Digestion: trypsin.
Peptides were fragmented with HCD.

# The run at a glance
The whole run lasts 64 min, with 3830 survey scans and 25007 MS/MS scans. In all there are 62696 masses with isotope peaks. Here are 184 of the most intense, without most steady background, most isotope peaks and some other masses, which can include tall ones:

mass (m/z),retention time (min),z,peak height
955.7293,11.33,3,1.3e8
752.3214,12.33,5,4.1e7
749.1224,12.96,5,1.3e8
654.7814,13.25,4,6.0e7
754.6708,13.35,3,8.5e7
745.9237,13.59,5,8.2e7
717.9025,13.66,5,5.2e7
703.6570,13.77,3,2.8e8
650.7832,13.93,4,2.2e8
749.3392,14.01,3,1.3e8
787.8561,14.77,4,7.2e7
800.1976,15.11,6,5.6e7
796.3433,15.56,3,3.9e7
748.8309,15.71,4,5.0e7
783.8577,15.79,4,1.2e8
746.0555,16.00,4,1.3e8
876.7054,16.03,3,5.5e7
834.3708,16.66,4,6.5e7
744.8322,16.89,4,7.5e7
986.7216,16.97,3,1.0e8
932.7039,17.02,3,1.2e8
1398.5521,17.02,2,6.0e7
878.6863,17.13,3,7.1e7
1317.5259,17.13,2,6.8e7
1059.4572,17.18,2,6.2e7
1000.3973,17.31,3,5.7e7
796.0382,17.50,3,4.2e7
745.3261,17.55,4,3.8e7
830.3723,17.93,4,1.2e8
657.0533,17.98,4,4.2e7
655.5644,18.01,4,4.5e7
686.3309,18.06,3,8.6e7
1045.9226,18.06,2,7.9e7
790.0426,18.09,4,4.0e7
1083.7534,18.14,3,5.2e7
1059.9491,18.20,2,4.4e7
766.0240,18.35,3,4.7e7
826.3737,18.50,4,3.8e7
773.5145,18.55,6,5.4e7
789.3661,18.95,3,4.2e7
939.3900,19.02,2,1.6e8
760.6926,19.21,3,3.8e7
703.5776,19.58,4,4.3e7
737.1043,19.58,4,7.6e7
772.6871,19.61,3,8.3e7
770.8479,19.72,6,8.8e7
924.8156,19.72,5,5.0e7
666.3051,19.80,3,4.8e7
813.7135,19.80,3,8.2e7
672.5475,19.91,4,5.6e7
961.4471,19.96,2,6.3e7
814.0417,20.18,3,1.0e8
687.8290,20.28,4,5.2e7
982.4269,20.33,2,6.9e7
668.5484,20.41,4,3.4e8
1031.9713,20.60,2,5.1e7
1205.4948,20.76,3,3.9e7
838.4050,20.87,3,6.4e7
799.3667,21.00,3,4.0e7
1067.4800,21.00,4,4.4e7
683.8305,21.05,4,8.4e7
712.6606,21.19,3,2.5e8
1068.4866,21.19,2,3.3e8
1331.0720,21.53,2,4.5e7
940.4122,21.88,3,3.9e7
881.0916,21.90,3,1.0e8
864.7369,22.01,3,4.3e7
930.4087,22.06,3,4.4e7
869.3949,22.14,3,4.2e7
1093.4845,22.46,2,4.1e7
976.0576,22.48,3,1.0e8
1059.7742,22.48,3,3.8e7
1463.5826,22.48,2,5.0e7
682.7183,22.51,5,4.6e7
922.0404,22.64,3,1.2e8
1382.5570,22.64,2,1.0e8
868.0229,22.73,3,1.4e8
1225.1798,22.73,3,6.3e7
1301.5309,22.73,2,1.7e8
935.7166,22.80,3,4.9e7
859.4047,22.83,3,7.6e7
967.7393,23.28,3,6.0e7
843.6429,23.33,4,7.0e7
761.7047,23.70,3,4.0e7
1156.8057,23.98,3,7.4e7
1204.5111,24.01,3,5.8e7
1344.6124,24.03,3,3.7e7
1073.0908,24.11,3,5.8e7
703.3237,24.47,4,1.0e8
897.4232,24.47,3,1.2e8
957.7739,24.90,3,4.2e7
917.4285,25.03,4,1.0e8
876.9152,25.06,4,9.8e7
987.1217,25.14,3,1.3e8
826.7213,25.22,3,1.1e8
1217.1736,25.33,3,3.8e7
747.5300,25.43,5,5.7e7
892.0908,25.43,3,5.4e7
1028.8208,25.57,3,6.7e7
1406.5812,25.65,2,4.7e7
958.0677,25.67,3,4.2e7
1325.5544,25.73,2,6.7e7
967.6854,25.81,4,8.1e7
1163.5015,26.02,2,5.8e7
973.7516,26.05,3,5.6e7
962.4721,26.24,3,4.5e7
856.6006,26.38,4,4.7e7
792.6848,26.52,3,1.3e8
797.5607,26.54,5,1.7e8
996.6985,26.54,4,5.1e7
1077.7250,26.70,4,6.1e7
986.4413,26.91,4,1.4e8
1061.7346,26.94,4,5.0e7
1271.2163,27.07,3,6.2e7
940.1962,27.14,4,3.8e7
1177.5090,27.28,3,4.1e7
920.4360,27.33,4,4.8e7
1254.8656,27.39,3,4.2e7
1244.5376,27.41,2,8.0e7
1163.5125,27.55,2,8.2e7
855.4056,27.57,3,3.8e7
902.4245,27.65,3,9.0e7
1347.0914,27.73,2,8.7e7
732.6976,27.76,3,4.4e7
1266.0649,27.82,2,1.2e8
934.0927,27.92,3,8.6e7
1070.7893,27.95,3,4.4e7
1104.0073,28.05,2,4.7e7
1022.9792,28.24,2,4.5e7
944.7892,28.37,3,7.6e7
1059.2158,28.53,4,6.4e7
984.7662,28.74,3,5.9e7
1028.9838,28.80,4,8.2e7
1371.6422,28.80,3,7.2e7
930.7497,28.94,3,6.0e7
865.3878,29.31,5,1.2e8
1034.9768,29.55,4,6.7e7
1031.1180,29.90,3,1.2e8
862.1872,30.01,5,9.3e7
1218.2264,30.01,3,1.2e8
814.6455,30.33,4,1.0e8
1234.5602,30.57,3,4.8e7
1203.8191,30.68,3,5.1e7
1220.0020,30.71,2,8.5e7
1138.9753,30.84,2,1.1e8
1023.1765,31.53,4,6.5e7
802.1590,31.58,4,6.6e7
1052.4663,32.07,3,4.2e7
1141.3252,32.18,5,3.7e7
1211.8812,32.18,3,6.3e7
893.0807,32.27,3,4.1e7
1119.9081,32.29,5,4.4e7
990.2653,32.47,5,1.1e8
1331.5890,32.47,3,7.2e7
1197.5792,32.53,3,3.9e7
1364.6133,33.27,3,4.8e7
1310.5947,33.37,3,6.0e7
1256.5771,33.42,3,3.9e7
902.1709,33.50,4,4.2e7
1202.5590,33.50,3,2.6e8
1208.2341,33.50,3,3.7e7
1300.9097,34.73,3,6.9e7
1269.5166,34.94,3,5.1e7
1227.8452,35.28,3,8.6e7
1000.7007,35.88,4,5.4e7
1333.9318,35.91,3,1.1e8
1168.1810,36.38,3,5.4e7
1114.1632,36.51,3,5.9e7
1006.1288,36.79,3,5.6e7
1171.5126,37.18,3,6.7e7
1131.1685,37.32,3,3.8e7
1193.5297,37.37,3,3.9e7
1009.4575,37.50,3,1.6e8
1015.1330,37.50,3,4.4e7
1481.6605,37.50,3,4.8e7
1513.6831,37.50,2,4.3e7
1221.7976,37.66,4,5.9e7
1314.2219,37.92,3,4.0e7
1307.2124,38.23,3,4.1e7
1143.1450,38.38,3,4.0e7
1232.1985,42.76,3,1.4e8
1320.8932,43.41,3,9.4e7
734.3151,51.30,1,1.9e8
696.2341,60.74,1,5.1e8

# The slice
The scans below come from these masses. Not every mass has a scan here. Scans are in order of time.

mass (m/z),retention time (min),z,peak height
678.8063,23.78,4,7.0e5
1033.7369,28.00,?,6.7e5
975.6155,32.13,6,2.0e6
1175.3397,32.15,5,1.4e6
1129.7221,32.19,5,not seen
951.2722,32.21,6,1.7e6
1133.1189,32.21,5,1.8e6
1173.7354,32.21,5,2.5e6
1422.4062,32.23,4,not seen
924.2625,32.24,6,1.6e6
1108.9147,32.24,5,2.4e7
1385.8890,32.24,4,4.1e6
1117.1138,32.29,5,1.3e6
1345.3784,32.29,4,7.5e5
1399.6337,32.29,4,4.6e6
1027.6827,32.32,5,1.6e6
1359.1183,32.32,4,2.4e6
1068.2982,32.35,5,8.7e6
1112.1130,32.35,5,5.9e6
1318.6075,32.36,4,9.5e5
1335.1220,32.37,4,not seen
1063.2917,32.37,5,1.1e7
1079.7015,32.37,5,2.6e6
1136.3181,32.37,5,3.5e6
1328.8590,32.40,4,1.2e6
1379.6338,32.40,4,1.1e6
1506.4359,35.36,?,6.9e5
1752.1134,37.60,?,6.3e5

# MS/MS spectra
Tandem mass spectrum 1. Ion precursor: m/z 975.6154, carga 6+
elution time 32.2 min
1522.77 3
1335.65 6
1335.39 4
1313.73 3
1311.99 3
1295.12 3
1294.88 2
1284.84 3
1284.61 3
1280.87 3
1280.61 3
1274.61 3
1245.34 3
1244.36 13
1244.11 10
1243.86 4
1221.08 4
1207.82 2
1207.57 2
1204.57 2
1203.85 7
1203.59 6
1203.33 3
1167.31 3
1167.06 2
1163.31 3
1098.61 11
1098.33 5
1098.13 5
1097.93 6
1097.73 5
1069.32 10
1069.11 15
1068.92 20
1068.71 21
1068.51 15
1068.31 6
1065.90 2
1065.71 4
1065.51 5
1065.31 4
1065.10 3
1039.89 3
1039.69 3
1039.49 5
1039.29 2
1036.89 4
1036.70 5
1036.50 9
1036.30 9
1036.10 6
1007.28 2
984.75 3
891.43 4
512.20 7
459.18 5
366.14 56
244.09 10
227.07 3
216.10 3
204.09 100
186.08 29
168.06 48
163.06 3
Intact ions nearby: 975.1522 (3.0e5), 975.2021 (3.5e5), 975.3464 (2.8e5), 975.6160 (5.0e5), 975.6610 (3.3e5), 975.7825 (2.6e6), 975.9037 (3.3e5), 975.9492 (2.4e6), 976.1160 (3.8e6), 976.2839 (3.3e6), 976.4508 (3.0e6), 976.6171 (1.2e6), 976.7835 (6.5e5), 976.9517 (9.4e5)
Rank 1: none found

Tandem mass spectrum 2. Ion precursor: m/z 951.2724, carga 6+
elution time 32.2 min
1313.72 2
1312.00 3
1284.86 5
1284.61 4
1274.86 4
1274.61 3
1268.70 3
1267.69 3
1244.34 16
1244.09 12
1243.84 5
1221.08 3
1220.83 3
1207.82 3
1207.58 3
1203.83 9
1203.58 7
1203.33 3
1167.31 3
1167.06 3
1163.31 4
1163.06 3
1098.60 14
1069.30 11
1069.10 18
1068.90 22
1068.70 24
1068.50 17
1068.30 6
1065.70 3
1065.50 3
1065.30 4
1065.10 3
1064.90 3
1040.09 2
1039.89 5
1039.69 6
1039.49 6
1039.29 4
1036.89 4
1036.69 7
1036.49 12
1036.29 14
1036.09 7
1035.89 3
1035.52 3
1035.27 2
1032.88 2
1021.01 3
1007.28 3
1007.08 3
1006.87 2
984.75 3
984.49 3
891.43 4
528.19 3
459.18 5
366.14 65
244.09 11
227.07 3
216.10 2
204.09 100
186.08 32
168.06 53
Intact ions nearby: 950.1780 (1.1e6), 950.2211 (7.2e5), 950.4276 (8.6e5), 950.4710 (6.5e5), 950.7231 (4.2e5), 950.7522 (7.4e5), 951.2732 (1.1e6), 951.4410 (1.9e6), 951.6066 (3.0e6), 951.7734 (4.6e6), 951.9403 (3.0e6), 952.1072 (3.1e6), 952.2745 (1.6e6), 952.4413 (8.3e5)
Rank 1: no peptide assigned

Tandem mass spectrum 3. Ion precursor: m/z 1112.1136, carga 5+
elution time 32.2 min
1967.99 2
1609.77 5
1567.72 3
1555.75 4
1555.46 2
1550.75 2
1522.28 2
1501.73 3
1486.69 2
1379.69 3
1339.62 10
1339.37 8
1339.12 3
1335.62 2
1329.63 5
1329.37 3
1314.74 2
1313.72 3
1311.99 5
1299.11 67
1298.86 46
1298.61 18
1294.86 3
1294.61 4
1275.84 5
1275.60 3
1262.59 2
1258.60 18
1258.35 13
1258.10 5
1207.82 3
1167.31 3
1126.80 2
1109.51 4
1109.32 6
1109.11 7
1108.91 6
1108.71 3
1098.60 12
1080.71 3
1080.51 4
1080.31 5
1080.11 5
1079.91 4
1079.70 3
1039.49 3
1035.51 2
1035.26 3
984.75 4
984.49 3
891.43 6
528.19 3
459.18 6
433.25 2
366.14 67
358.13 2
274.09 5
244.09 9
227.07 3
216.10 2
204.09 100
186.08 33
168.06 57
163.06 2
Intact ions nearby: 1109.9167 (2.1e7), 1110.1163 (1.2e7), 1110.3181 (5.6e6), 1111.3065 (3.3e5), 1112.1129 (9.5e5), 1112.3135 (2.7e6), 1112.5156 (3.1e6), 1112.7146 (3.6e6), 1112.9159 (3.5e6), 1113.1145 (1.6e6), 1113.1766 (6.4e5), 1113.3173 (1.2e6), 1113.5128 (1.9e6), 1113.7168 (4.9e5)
Rank 1: not identified

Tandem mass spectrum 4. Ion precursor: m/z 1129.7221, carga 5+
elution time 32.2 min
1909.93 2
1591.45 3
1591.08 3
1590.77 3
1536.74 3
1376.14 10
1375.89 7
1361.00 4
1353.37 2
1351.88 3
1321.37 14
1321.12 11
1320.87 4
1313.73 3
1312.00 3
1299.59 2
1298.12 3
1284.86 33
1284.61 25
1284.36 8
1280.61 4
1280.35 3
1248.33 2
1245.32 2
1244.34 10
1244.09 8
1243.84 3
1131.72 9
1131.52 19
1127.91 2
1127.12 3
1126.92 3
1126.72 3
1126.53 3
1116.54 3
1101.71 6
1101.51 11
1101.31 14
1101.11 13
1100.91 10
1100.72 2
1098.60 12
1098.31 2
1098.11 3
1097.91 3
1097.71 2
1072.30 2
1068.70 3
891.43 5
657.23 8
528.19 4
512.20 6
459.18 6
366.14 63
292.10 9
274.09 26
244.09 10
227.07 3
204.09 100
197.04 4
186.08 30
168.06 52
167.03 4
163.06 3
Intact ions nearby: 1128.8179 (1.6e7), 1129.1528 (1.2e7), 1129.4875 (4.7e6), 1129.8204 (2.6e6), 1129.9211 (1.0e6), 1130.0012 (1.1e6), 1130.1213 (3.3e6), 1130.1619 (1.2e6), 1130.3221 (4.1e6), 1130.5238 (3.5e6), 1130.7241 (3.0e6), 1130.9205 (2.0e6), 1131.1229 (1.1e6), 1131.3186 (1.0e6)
Rank 1: unidentified

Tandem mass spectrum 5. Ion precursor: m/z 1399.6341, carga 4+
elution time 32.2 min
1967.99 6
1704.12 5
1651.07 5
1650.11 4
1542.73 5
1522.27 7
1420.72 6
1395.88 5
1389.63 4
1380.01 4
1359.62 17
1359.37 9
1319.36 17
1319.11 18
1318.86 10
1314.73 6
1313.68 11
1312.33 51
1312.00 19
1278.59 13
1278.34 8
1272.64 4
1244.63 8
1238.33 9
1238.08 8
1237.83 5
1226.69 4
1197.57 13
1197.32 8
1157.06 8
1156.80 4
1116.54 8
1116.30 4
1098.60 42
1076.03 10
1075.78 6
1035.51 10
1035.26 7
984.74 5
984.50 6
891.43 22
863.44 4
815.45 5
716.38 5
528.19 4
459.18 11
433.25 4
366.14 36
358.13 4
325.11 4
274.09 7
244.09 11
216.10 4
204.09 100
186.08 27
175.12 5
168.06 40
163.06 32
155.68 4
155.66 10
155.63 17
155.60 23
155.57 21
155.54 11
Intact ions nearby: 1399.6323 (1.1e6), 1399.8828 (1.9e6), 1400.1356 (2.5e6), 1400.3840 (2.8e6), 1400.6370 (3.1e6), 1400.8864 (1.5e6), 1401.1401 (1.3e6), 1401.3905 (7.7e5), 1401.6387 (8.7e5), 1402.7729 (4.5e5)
Rank 1: unassigned

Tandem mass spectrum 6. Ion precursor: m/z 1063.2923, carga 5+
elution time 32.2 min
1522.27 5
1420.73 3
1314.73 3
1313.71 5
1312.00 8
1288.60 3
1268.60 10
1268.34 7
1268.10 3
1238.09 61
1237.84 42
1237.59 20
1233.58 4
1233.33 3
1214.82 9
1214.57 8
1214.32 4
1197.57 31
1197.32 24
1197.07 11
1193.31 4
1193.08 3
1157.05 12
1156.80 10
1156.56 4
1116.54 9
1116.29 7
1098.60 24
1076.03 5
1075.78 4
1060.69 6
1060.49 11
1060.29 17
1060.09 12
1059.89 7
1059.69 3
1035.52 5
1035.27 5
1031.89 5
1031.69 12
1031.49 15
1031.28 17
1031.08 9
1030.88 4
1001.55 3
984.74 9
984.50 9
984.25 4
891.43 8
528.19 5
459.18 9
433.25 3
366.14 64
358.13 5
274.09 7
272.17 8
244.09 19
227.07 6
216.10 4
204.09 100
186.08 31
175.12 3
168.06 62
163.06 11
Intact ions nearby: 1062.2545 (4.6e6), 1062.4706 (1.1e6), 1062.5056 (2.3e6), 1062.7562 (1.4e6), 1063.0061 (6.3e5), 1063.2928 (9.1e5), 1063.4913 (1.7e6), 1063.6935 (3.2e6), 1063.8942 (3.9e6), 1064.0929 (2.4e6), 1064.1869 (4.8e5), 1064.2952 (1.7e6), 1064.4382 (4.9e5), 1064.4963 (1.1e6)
Rank 1: DQNTPVVHPPPTPGSC(cam)GHGGVVNISKPSVVQLNWR, glycosylated (about 1582 Da of glycan, composition uncertain) (probable, 90%)
Fragment annotation: 168.06 -> HexNAc-2H2O oxonium; 175.12 -> y1+; 186.08 -> HexNAc-H2O oxonium; 204.09 -> HexNAc oxonium; 216.10 -> a2+; 227.07 -> b2-NH3+; 244.09 -> b2+; 358.13 -> b3+; 366.14 -> HexHexNAc oxonium; 433.25 -> int(PVVH); 459.18 -> b4+; 528.19 -> Hex2HexNAc oxonium; 891.43 -> b8+; 984.25 -> Y1++++; 984.50 -> Y1++++ isotope; 984.74 -> Y1++++ 2nd isotope; 1001.55 -> y8+; 1098.60 -> y9+; 1156.56 -> Y5++++; 1156.80 -> Y5++++ isotope; 1157.05 -> Y5++++ 2nd isotope; 1312.00 -> Y1+++; 1420.73 -> y27++

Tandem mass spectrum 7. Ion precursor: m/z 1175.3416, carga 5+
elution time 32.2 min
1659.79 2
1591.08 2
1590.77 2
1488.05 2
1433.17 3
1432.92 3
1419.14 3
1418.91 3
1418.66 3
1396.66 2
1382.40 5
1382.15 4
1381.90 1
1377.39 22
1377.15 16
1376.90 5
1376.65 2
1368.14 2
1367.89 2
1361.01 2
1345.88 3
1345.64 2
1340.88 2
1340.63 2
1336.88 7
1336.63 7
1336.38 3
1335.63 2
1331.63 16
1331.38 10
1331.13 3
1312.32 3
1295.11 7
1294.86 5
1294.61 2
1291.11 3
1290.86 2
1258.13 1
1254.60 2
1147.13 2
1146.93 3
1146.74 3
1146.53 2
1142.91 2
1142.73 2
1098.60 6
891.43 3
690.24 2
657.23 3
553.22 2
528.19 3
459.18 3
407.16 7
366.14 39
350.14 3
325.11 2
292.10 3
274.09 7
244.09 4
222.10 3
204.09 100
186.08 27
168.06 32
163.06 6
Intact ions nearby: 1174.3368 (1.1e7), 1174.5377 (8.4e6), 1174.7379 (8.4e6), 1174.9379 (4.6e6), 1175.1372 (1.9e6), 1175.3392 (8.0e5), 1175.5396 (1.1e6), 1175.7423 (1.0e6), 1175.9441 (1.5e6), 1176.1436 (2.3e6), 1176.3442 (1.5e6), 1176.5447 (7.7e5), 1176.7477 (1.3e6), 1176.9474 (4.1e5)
Rank 1: unassigned

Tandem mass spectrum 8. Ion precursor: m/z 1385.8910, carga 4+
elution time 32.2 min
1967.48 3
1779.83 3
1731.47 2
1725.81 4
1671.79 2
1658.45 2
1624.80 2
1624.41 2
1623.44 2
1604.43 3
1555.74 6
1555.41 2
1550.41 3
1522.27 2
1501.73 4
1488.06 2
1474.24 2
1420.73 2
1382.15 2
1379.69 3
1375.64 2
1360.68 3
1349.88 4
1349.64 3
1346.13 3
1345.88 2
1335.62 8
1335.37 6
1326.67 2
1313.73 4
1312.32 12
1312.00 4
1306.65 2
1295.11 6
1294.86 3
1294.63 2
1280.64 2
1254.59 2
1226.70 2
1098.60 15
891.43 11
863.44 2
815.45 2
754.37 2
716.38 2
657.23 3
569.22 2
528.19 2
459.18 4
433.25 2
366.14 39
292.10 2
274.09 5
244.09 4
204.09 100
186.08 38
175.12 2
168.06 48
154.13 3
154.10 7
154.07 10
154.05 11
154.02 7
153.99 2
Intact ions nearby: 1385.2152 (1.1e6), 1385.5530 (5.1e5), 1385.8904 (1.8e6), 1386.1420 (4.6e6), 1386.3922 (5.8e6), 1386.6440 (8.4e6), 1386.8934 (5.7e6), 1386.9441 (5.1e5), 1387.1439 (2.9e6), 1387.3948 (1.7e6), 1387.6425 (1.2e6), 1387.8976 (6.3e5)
Rank 1: DQNTPVVHPPPTPGSC(cam)GHGGVVN(HexNAc5Hex4Fuc1)ISKPSVVQLNWR (probable, 90%)
Fragment annotation: 168.06 -> HexNAc-2H2O oxonium; 175.12 -> y1+; 186.08 -> HexNAc-H2O oxonium; 204.09 -> HexNAc oxonium; 244.09 -> b2+; 366.14 -> HexHexNAc oxonium; 433.25 -> int(PVVH); 459.18 -> b4+; 528.19 -> Hex2HexNAc oxonium; 716.38 -> y5+; 754.37 -> b7+; 815.45 -> y6+; 863.44 -> a8+; 891.43 -> b8+; 1098.60 -> y9+; 1226.70 -> y10+; 1312.00 -> Y1+++; 1312.32 -> Y1+++ isotope; 1313.73 -> y11+; 1360.68 -> Y1+Fuc+++; 1379.69 -> Y2+++; 1420.73 -> y27++; 1967.48 -> Y1++

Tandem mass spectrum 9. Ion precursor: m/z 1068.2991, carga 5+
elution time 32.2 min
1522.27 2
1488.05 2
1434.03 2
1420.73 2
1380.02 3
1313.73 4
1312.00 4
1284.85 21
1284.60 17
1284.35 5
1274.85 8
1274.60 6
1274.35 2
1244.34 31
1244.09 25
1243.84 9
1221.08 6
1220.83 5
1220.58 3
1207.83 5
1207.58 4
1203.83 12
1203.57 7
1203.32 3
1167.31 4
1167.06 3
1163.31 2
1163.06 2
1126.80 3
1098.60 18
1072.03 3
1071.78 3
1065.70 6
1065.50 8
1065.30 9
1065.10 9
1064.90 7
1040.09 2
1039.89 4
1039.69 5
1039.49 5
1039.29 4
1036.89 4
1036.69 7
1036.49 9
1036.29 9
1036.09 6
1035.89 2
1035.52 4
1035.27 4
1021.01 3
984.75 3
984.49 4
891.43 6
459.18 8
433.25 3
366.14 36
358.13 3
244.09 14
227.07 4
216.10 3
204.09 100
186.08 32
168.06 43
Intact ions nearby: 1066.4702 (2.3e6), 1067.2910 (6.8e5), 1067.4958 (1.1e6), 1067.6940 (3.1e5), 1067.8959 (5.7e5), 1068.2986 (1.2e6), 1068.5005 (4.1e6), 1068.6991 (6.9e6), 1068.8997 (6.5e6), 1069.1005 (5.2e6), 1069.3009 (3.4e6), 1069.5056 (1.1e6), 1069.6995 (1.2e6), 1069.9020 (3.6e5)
Rank 1: none found

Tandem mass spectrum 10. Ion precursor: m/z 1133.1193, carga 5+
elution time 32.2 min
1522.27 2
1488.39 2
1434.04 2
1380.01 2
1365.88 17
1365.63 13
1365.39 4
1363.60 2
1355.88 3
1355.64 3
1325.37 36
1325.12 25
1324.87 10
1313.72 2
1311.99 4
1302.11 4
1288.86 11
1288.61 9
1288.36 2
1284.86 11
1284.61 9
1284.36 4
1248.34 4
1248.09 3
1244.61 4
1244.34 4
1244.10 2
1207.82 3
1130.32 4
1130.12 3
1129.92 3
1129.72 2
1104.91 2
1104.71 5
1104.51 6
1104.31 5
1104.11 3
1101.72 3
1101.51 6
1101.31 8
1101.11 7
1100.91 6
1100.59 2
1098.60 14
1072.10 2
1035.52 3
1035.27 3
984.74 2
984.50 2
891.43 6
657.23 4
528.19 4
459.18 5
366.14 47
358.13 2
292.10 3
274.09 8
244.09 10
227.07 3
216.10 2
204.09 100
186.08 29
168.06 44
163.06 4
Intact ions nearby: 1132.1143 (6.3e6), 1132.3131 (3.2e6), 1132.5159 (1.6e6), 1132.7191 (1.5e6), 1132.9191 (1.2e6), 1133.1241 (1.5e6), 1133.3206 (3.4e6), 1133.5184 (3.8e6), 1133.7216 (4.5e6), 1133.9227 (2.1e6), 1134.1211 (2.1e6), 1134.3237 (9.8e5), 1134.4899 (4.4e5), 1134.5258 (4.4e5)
Rank 1: none found

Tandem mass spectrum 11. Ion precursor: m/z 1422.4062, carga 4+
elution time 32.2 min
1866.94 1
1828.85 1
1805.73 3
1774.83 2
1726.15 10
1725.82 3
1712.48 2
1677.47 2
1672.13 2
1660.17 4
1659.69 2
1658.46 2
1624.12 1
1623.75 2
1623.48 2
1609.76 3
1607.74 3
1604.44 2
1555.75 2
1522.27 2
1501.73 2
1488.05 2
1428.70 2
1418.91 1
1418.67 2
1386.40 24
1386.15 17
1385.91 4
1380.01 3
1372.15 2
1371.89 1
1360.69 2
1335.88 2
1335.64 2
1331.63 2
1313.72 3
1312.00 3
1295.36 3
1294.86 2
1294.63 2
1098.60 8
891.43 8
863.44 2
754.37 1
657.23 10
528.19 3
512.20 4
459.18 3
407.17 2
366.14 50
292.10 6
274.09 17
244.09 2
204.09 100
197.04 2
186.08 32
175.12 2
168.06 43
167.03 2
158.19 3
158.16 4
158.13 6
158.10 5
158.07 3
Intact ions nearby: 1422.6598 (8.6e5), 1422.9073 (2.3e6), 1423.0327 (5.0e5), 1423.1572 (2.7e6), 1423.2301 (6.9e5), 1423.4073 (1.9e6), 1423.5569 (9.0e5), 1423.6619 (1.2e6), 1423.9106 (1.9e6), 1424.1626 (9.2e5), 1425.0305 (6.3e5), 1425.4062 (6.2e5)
Rank 1: DQNTPVVHPPPTPGSC(cam)GHGGVVNISKPSVVQLNWR plus an N-glycan near 1956 Da; its composition is open (probable, 90%)
Fragment annotation: 168.06 -> HexNAc-2H2O oxonium; 175.12 -> y1+; 186.08 -> HexNAc-H2O oxonium; 204.09 -> HexNAc oxonium; 244.09 -> b2+; 366.14 -> HexHexNAc oxonium; 459.18 -> b4+; 512.20 -> HexHexNAcFuc oxonium; 528.19 -> Hex2HexNAc oxonium; 754.37 -> b7+; 863.44 -> a8+; 891.43 -> b8+; 1098.60 -> y9+; 1312.00 -> Y1+++; 1313.72 -> y11+; 1360.69 -> Y1+Fuc+++

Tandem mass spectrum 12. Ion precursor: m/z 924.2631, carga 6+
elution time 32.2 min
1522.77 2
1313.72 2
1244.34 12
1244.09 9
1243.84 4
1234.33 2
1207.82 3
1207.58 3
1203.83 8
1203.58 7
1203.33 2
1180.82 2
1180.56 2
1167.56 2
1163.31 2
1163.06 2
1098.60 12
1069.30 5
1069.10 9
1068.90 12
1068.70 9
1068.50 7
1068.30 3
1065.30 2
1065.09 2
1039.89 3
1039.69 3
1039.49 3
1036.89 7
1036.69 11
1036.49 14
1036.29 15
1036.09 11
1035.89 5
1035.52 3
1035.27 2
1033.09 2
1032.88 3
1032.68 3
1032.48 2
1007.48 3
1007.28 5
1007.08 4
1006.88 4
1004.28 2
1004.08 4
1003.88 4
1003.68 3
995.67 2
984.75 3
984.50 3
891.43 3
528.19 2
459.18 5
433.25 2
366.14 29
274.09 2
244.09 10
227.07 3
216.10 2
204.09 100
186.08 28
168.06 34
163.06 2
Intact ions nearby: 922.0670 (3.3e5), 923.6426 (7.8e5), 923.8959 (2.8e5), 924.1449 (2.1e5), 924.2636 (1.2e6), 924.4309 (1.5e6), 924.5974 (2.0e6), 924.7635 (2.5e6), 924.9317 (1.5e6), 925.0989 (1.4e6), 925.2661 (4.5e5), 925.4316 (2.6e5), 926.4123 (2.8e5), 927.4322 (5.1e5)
Rank 1: no reliable match

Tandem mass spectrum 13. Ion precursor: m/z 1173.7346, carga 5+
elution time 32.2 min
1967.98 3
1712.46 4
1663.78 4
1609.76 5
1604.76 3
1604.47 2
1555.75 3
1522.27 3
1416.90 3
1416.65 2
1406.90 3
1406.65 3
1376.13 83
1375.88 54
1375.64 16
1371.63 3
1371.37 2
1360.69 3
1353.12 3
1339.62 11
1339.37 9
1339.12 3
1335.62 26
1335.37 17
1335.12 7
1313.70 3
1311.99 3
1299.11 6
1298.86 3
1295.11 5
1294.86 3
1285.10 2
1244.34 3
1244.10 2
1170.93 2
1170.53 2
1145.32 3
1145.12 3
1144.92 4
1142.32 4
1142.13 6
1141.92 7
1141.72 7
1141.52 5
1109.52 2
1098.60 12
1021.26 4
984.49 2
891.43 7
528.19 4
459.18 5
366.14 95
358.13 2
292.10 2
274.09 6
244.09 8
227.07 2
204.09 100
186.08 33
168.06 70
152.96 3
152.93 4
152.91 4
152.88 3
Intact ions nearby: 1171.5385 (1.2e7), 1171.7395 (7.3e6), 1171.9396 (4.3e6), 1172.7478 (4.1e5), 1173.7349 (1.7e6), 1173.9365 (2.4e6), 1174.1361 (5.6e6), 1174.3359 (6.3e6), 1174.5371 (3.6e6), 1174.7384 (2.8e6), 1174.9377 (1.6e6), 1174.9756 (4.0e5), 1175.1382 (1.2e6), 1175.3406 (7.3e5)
Rank 1: not identified

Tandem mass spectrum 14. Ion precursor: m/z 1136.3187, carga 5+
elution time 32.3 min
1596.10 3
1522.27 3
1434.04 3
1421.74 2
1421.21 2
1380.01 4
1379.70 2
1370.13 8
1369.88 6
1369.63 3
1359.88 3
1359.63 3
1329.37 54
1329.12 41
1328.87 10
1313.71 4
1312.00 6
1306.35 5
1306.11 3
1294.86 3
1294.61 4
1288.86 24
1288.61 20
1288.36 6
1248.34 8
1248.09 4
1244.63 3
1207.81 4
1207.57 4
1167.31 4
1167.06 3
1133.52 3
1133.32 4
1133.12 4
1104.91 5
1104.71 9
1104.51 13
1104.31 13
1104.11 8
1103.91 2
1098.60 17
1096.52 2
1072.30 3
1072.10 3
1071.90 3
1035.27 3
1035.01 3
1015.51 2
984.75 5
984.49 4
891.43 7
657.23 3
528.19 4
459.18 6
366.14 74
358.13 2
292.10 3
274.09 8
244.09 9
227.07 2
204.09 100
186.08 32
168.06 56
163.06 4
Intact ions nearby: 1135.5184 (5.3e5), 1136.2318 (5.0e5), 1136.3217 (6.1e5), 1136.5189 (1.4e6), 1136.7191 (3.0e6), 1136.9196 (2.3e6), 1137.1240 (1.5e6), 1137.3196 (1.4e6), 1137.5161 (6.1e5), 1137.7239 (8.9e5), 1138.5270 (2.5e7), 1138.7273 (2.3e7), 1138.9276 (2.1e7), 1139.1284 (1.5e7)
Rank 1: no reliable match

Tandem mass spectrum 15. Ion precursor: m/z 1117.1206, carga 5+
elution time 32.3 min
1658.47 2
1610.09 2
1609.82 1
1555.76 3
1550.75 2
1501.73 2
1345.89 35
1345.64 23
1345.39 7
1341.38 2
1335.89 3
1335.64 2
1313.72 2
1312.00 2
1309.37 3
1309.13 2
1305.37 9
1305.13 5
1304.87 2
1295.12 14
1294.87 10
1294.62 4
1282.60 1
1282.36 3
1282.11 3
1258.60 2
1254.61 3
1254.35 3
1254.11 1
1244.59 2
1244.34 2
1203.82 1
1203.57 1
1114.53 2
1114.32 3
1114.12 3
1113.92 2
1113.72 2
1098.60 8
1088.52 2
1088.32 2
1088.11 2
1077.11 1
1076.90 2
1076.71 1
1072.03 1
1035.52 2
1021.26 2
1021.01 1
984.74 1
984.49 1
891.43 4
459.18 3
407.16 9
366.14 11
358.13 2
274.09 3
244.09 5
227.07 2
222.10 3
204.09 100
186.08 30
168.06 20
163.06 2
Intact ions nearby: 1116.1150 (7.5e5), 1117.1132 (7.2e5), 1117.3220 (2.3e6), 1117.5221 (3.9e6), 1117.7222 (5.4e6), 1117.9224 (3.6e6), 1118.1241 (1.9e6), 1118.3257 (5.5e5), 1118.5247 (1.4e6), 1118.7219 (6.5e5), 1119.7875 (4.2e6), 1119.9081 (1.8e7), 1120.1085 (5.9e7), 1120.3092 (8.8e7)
Rank 1: unidentified

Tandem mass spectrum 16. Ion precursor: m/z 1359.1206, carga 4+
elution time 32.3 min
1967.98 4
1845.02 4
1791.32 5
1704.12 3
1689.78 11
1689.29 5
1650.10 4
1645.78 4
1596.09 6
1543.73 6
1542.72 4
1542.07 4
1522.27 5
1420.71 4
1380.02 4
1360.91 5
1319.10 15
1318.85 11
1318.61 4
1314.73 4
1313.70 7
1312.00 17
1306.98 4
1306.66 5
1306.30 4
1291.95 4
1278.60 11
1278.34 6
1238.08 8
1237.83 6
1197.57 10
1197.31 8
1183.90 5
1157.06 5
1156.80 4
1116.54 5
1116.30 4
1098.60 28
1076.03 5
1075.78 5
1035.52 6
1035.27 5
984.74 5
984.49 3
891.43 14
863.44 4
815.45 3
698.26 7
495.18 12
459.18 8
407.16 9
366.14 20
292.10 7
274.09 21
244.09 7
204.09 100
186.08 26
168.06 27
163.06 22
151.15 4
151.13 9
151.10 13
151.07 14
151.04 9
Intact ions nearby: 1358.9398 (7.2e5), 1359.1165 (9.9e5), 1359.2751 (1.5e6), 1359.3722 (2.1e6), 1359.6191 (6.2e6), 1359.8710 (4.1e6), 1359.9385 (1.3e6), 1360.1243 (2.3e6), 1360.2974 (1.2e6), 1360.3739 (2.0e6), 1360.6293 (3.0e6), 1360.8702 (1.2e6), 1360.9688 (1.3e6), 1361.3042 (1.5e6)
Rank 1: not identified

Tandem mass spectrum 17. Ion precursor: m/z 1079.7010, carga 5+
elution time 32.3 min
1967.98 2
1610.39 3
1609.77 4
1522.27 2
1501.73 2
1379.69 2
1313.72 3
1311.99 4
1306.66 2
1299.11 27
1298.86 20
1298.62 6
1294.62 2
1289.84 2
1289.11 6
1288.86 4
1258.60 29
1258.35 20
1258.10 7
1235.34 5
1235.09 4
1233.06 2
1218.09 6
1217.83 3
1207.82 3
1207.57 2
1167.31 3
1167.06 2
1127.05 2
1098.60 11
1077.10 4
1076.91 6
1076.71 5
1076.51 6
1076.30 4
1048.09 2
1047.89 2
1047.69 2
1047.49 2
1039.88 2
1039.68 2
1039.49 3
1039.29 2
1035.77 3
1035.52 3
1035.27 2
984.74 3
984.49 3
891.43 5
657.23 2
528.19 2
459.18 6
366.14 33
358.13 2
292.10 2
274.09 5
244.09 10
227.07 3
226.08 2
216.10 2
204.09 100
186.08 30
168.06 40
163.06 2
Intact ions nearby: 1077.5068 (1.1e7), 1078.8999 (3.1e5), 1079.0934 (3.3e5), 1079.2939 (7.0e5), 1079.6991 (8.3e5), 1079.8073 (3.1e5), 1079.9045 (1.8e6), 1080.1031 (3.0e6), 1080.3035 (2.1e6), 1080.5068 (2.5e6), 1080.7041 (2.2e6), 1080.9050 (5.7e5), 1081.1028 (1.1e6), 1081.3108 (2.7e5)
Rank 1: no confident match

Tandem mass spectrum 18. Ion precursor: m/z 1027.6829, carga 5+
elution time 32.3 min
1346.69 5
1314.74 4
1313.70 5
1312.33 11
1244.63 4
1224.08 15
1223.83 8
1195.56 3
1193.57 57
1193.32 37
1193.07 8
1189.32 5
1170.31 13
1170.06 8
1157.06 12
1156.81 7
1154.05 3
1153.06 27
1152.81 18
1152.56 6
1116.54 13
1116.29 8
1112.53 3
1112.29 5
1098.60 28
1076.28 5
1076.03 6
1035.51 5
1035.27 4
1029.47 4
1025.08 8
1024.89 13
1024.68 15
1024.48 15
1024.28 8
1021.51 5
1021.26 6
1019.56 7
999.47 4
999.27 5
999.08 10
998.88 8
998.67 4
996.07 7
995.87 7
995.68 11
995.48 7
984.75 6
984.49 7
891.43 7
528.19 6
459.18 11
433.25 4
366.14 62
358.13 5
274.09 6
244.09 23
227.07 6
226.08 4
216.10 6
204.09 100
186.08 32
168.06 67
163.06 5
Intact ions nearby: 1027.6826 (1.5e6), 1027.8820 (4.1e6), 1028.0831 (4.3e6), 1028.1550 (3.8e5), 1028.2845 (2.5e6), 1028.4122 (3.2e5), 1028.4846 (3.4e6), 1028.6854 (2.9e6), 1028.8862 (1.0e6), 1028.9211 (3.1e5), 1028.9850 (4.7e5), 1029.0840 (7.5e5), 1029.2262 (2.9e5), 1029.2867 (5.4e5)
Rank 1: not identified

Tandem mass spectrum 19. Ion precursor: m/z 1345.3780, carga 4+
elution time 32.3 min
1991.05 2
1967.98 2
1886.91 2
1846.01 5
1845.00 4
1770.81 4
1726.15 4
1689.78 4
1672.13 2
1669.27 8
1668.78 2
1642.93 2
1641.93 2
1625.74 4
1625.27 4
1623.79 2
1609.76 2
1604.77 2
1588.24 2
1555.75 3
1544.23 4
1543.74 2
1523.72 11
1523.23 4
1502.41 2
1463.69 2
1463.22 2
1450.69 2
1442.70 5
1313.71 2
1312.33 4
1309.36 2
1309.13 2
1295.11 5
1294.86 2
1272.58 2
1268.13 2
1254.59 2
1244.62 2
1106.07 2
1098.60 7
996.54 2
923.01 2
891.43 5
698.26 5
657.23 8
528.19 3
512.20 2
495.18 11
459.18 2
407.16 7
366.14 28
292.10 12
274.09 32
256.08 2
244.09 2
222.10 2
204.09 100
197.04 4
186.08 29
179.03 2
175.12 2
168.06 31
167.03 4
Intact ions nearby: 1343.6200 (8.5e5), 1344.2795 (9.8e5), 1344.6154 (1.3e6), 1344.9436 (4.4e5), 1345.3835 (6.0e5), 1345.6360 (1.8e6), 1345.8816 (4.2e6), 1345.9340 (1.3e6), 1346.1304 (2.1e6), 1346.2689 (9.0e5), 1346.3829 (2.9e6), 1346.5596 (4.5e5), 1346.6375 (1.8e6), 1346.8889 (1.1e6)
Rank 1: not identified

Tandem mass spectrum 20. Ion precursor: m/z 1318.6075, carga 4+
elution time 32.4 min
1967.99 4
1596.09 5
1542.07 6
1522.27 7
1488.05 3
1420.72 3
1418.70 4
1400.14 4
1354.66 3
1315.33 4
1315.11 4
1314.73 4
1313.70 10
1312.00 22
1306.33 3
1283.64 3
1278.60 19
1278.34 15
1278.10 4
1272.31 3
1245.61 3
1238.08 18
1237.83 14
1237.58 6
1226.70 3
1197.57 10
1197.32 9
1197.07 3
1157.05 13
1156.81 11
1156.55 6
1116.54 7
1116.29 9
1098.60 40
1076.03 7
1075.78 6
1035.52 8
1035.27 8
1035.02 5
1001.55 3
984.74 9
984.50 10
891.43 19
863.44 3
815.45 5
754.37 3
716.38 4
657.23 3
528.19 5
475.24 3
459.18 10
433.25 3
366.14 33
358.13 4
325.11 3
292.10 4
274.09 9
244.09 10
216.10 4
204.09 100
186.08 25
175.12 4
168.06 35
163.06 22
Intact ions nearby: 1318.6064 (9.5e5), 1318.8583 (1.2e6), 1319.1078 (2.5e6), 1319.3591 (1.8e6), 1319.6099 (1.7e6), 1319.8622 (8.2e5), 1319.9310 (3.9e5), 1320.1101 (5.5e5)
Rank 1: DQNTPVVHPPPTPGSC(cam)GHGGVVNISKPSVVQLNWR, glycosylated (about 1541 Da of glycan, composition uncertain) (probable, 90%)
Fragment annotation: 168.06 -> HexNAc-2H2O oxonium; 175.12 -> y1+; 186.08 -> HexNAc-H2O oxonium; 204.09 -> HexNAc oxonium; 216.10 -> a2+; 244.09 -> b2+; 358.13 -> b3+; 366.14 -> HexHexNAc oxonium; 433.25 -> int(PVVH); 459.18 -> b4+; 475.24 -> y3+; 528.19 -> Hex2HexNAc oxonium; 716.38 -> y5+; 754.37 -> b7+; 815.45 -> y6+; 863.44 -> a8+; 891.43 -> b8+; 1001.55 -> y8+; 1035.02 -> Y2++++; 1035.27 -> Y2++++ isotope; 1035.52 -> Y2++++ 2nd isotope; 1098.60 -> y9+; 1156.55 -> Y5++++; 1156.81 -> Y5++++ isotope; 1157.05 -> Y5++++ 2nd isotope; 1226.70 -> y10+; 1283.64 -> b12+; 1312.00 -> Y1+++; 1420.72 -> y27++

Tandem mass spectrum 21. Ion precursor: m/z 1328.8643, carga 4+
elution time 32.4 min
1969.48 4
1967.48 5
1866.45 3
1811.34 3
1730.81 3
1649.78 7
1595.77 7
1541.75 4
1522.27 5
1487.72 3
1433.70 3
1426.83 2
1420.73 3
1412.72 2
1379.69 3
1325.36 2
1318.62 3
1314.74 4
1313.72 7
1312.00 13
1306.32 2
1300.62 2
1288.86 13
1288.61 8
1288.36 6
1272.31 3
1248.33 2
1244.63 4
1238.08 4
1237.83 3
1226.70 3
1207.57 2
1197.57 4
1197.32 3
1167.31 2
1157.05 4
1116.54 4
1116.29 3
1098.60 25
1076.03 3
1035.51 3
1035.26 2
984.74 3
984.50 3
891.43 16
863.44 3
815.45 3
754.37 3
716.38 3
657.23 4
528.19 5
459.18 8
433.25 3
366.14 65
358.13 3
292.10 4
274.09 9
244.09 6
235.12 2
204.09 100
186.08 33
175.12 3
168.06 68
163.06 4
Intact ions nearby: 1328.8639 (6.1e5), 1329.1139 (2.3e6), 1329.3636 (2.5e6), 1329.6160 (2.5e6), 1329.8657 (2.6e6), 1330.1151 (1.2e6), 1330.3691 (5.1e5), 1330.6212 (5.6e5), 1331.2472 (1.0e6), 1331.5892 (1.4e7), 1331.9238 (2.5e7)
Rank 1: DQNTPVVHPPPTPGSC(cam)GHGGVVNISKPSVVQLNWR plus an N-glycan near 1582 Da; its composition is open (probable, 90%)
Fragment annotation: 168.06 -> HexNAc-2H2O oxonium; 175.12 -> y1+; 186.08 -> HexNAc-H2O oxonium; 204.09 -> HexNAc oxonium; 235.12 -> int(HP); 244.09 -> b2+; 358.13 -> b3+; 366.14 -> HexHexNAc oxonium; 433.25 -> int(PVVH); 459.18 -> b4+; 528.19 -> Hex2HexNAc oxonium; 716.38 -> y5+; 754.37 -> b7+; 815.45 -> y6+; 863.44 -> a8+; 891.43 -> b8+; 1098.60 -> y9+; 1226.70 -> y10+; 1312.00 -> Y1+++; 1379.69 -> Y2+++; 1420.73 -> y27++; 1433.70 -> Y3+++; 1487.72 -> Y4+++; 1541.75 -> Y5+++; 1967.48 -> Y1++

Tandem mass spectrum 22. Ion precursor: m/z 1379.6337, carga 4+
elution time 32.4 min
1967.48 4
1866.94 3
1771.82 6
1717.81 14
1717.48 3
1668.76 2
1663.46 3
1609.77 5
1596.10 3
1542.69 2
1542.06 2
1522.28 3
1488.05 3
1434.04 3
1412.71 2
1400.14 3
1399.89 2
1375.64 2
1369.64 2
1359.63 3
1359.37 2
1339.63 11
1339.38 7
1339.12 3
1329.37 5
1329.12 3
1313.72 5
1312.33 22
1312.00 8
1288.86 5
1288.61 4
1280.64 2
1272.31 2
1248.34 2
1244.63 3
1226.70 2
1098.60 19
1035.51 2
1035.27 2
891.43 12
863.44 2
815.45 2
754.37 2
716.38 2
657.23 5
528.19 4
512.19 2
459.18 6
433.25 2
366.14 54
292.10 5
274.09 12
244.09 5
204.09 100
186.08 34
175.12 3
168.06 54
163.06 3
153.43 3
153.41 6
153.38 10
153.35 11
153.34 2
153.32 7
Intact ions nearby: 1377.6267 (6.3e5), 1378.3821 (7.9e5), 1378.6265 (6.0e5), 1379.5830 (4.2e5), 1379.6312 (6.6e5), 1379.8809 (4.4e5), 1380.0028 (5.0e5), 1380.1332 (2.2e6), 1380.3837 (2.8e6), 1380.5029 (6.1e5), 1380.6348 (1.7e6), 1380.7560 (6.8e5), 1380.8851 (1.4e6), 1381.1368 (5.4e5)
Rank 1: unidentified

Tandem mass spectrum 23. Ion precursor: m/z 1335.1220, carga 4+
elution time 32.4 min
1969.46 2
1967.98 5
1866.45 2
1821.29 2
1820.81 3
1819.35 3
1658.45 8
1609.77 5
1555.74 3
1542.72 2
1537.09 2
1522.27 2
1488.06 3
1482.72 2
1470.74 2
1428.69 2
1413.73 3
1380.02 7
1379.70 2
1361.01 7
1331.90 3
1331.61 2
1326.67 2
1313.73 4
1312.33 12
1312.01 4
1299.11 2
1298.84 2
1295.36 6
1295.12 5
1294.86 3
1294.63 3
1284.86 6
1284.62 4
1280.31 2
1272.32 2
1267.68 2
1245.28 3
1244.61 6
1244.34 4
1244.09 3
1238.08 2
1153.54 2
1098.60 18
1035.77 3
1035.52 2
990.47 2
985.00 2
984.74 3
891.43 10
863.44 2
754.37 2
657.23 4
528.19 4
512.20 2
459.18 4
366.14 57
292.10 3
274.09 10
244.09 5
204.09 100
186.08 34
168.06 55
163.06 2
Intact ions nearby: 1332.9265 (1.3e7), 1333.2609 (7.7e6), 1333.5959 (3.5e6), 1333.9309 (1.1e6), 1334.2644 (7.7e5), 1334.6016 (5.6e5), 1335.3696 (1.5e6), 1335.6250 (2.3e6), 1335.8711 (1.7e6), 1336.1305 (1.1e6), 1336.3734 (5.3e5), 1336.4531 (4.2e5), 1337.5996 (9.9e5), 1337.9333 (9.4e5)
Rank 1: none found

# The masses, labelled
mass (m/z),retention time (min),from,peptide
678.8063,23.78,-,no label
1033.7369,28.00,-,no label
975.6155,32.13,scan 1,no label
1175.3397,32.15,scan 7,no label
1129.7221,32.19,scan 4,no label
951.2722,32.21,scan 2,no label
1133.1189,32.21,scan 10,no label
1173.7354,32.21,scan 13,no label
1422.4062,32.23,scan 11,DQNTPVVHPPPTPGSC(cam)GHGGVVNISKPSVVQLNWR plus an N-glycan near 1956 Da; its composition is open
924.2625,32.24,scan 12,no label
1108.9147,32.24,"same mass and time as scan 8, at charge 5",DQNTPVVHPPPTPGSC(cam)GHGGVVN(HexNAc5Hex4Fuc1)ISKPSVVQLNWR
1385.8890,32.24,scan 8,DQNTPVVHPPPTPGSC(cam)GHGGVVN(HexNAc5Hex4Fuc1)ISKPSVVQLNWR
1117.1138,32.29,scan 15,no label
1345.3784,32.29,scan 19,no label
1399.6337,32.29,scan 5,no label
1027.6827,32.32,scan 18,no label
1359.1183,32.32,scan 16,no label
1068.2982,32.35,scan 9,no label
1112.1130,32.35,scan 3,no label
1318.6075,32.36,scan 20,"DQNTPVVHPPPTPGSC(cam)GHGGVVNISKPSVVQLNWR, glycosylated (about 1541 Da of glycan, composition uncertain)"
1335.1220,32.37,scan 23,no label
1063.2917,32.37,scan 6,"DQNTPVVHPPPTPGSC(cam)GHGGVVNISKPSVVQLNWR, glycosylated (about 1582 Da of glycan, composition uncertain)"
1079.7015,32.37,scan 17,no label
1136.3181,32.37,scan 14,no label
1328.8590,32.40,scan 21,"DQNTPVVHPPPTPGSC(cam)GHGGVVNISKPSVVQLNWR, glycosylated (about 1582 Da of glycan, composition uncertain)"
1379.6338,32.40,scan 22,no label
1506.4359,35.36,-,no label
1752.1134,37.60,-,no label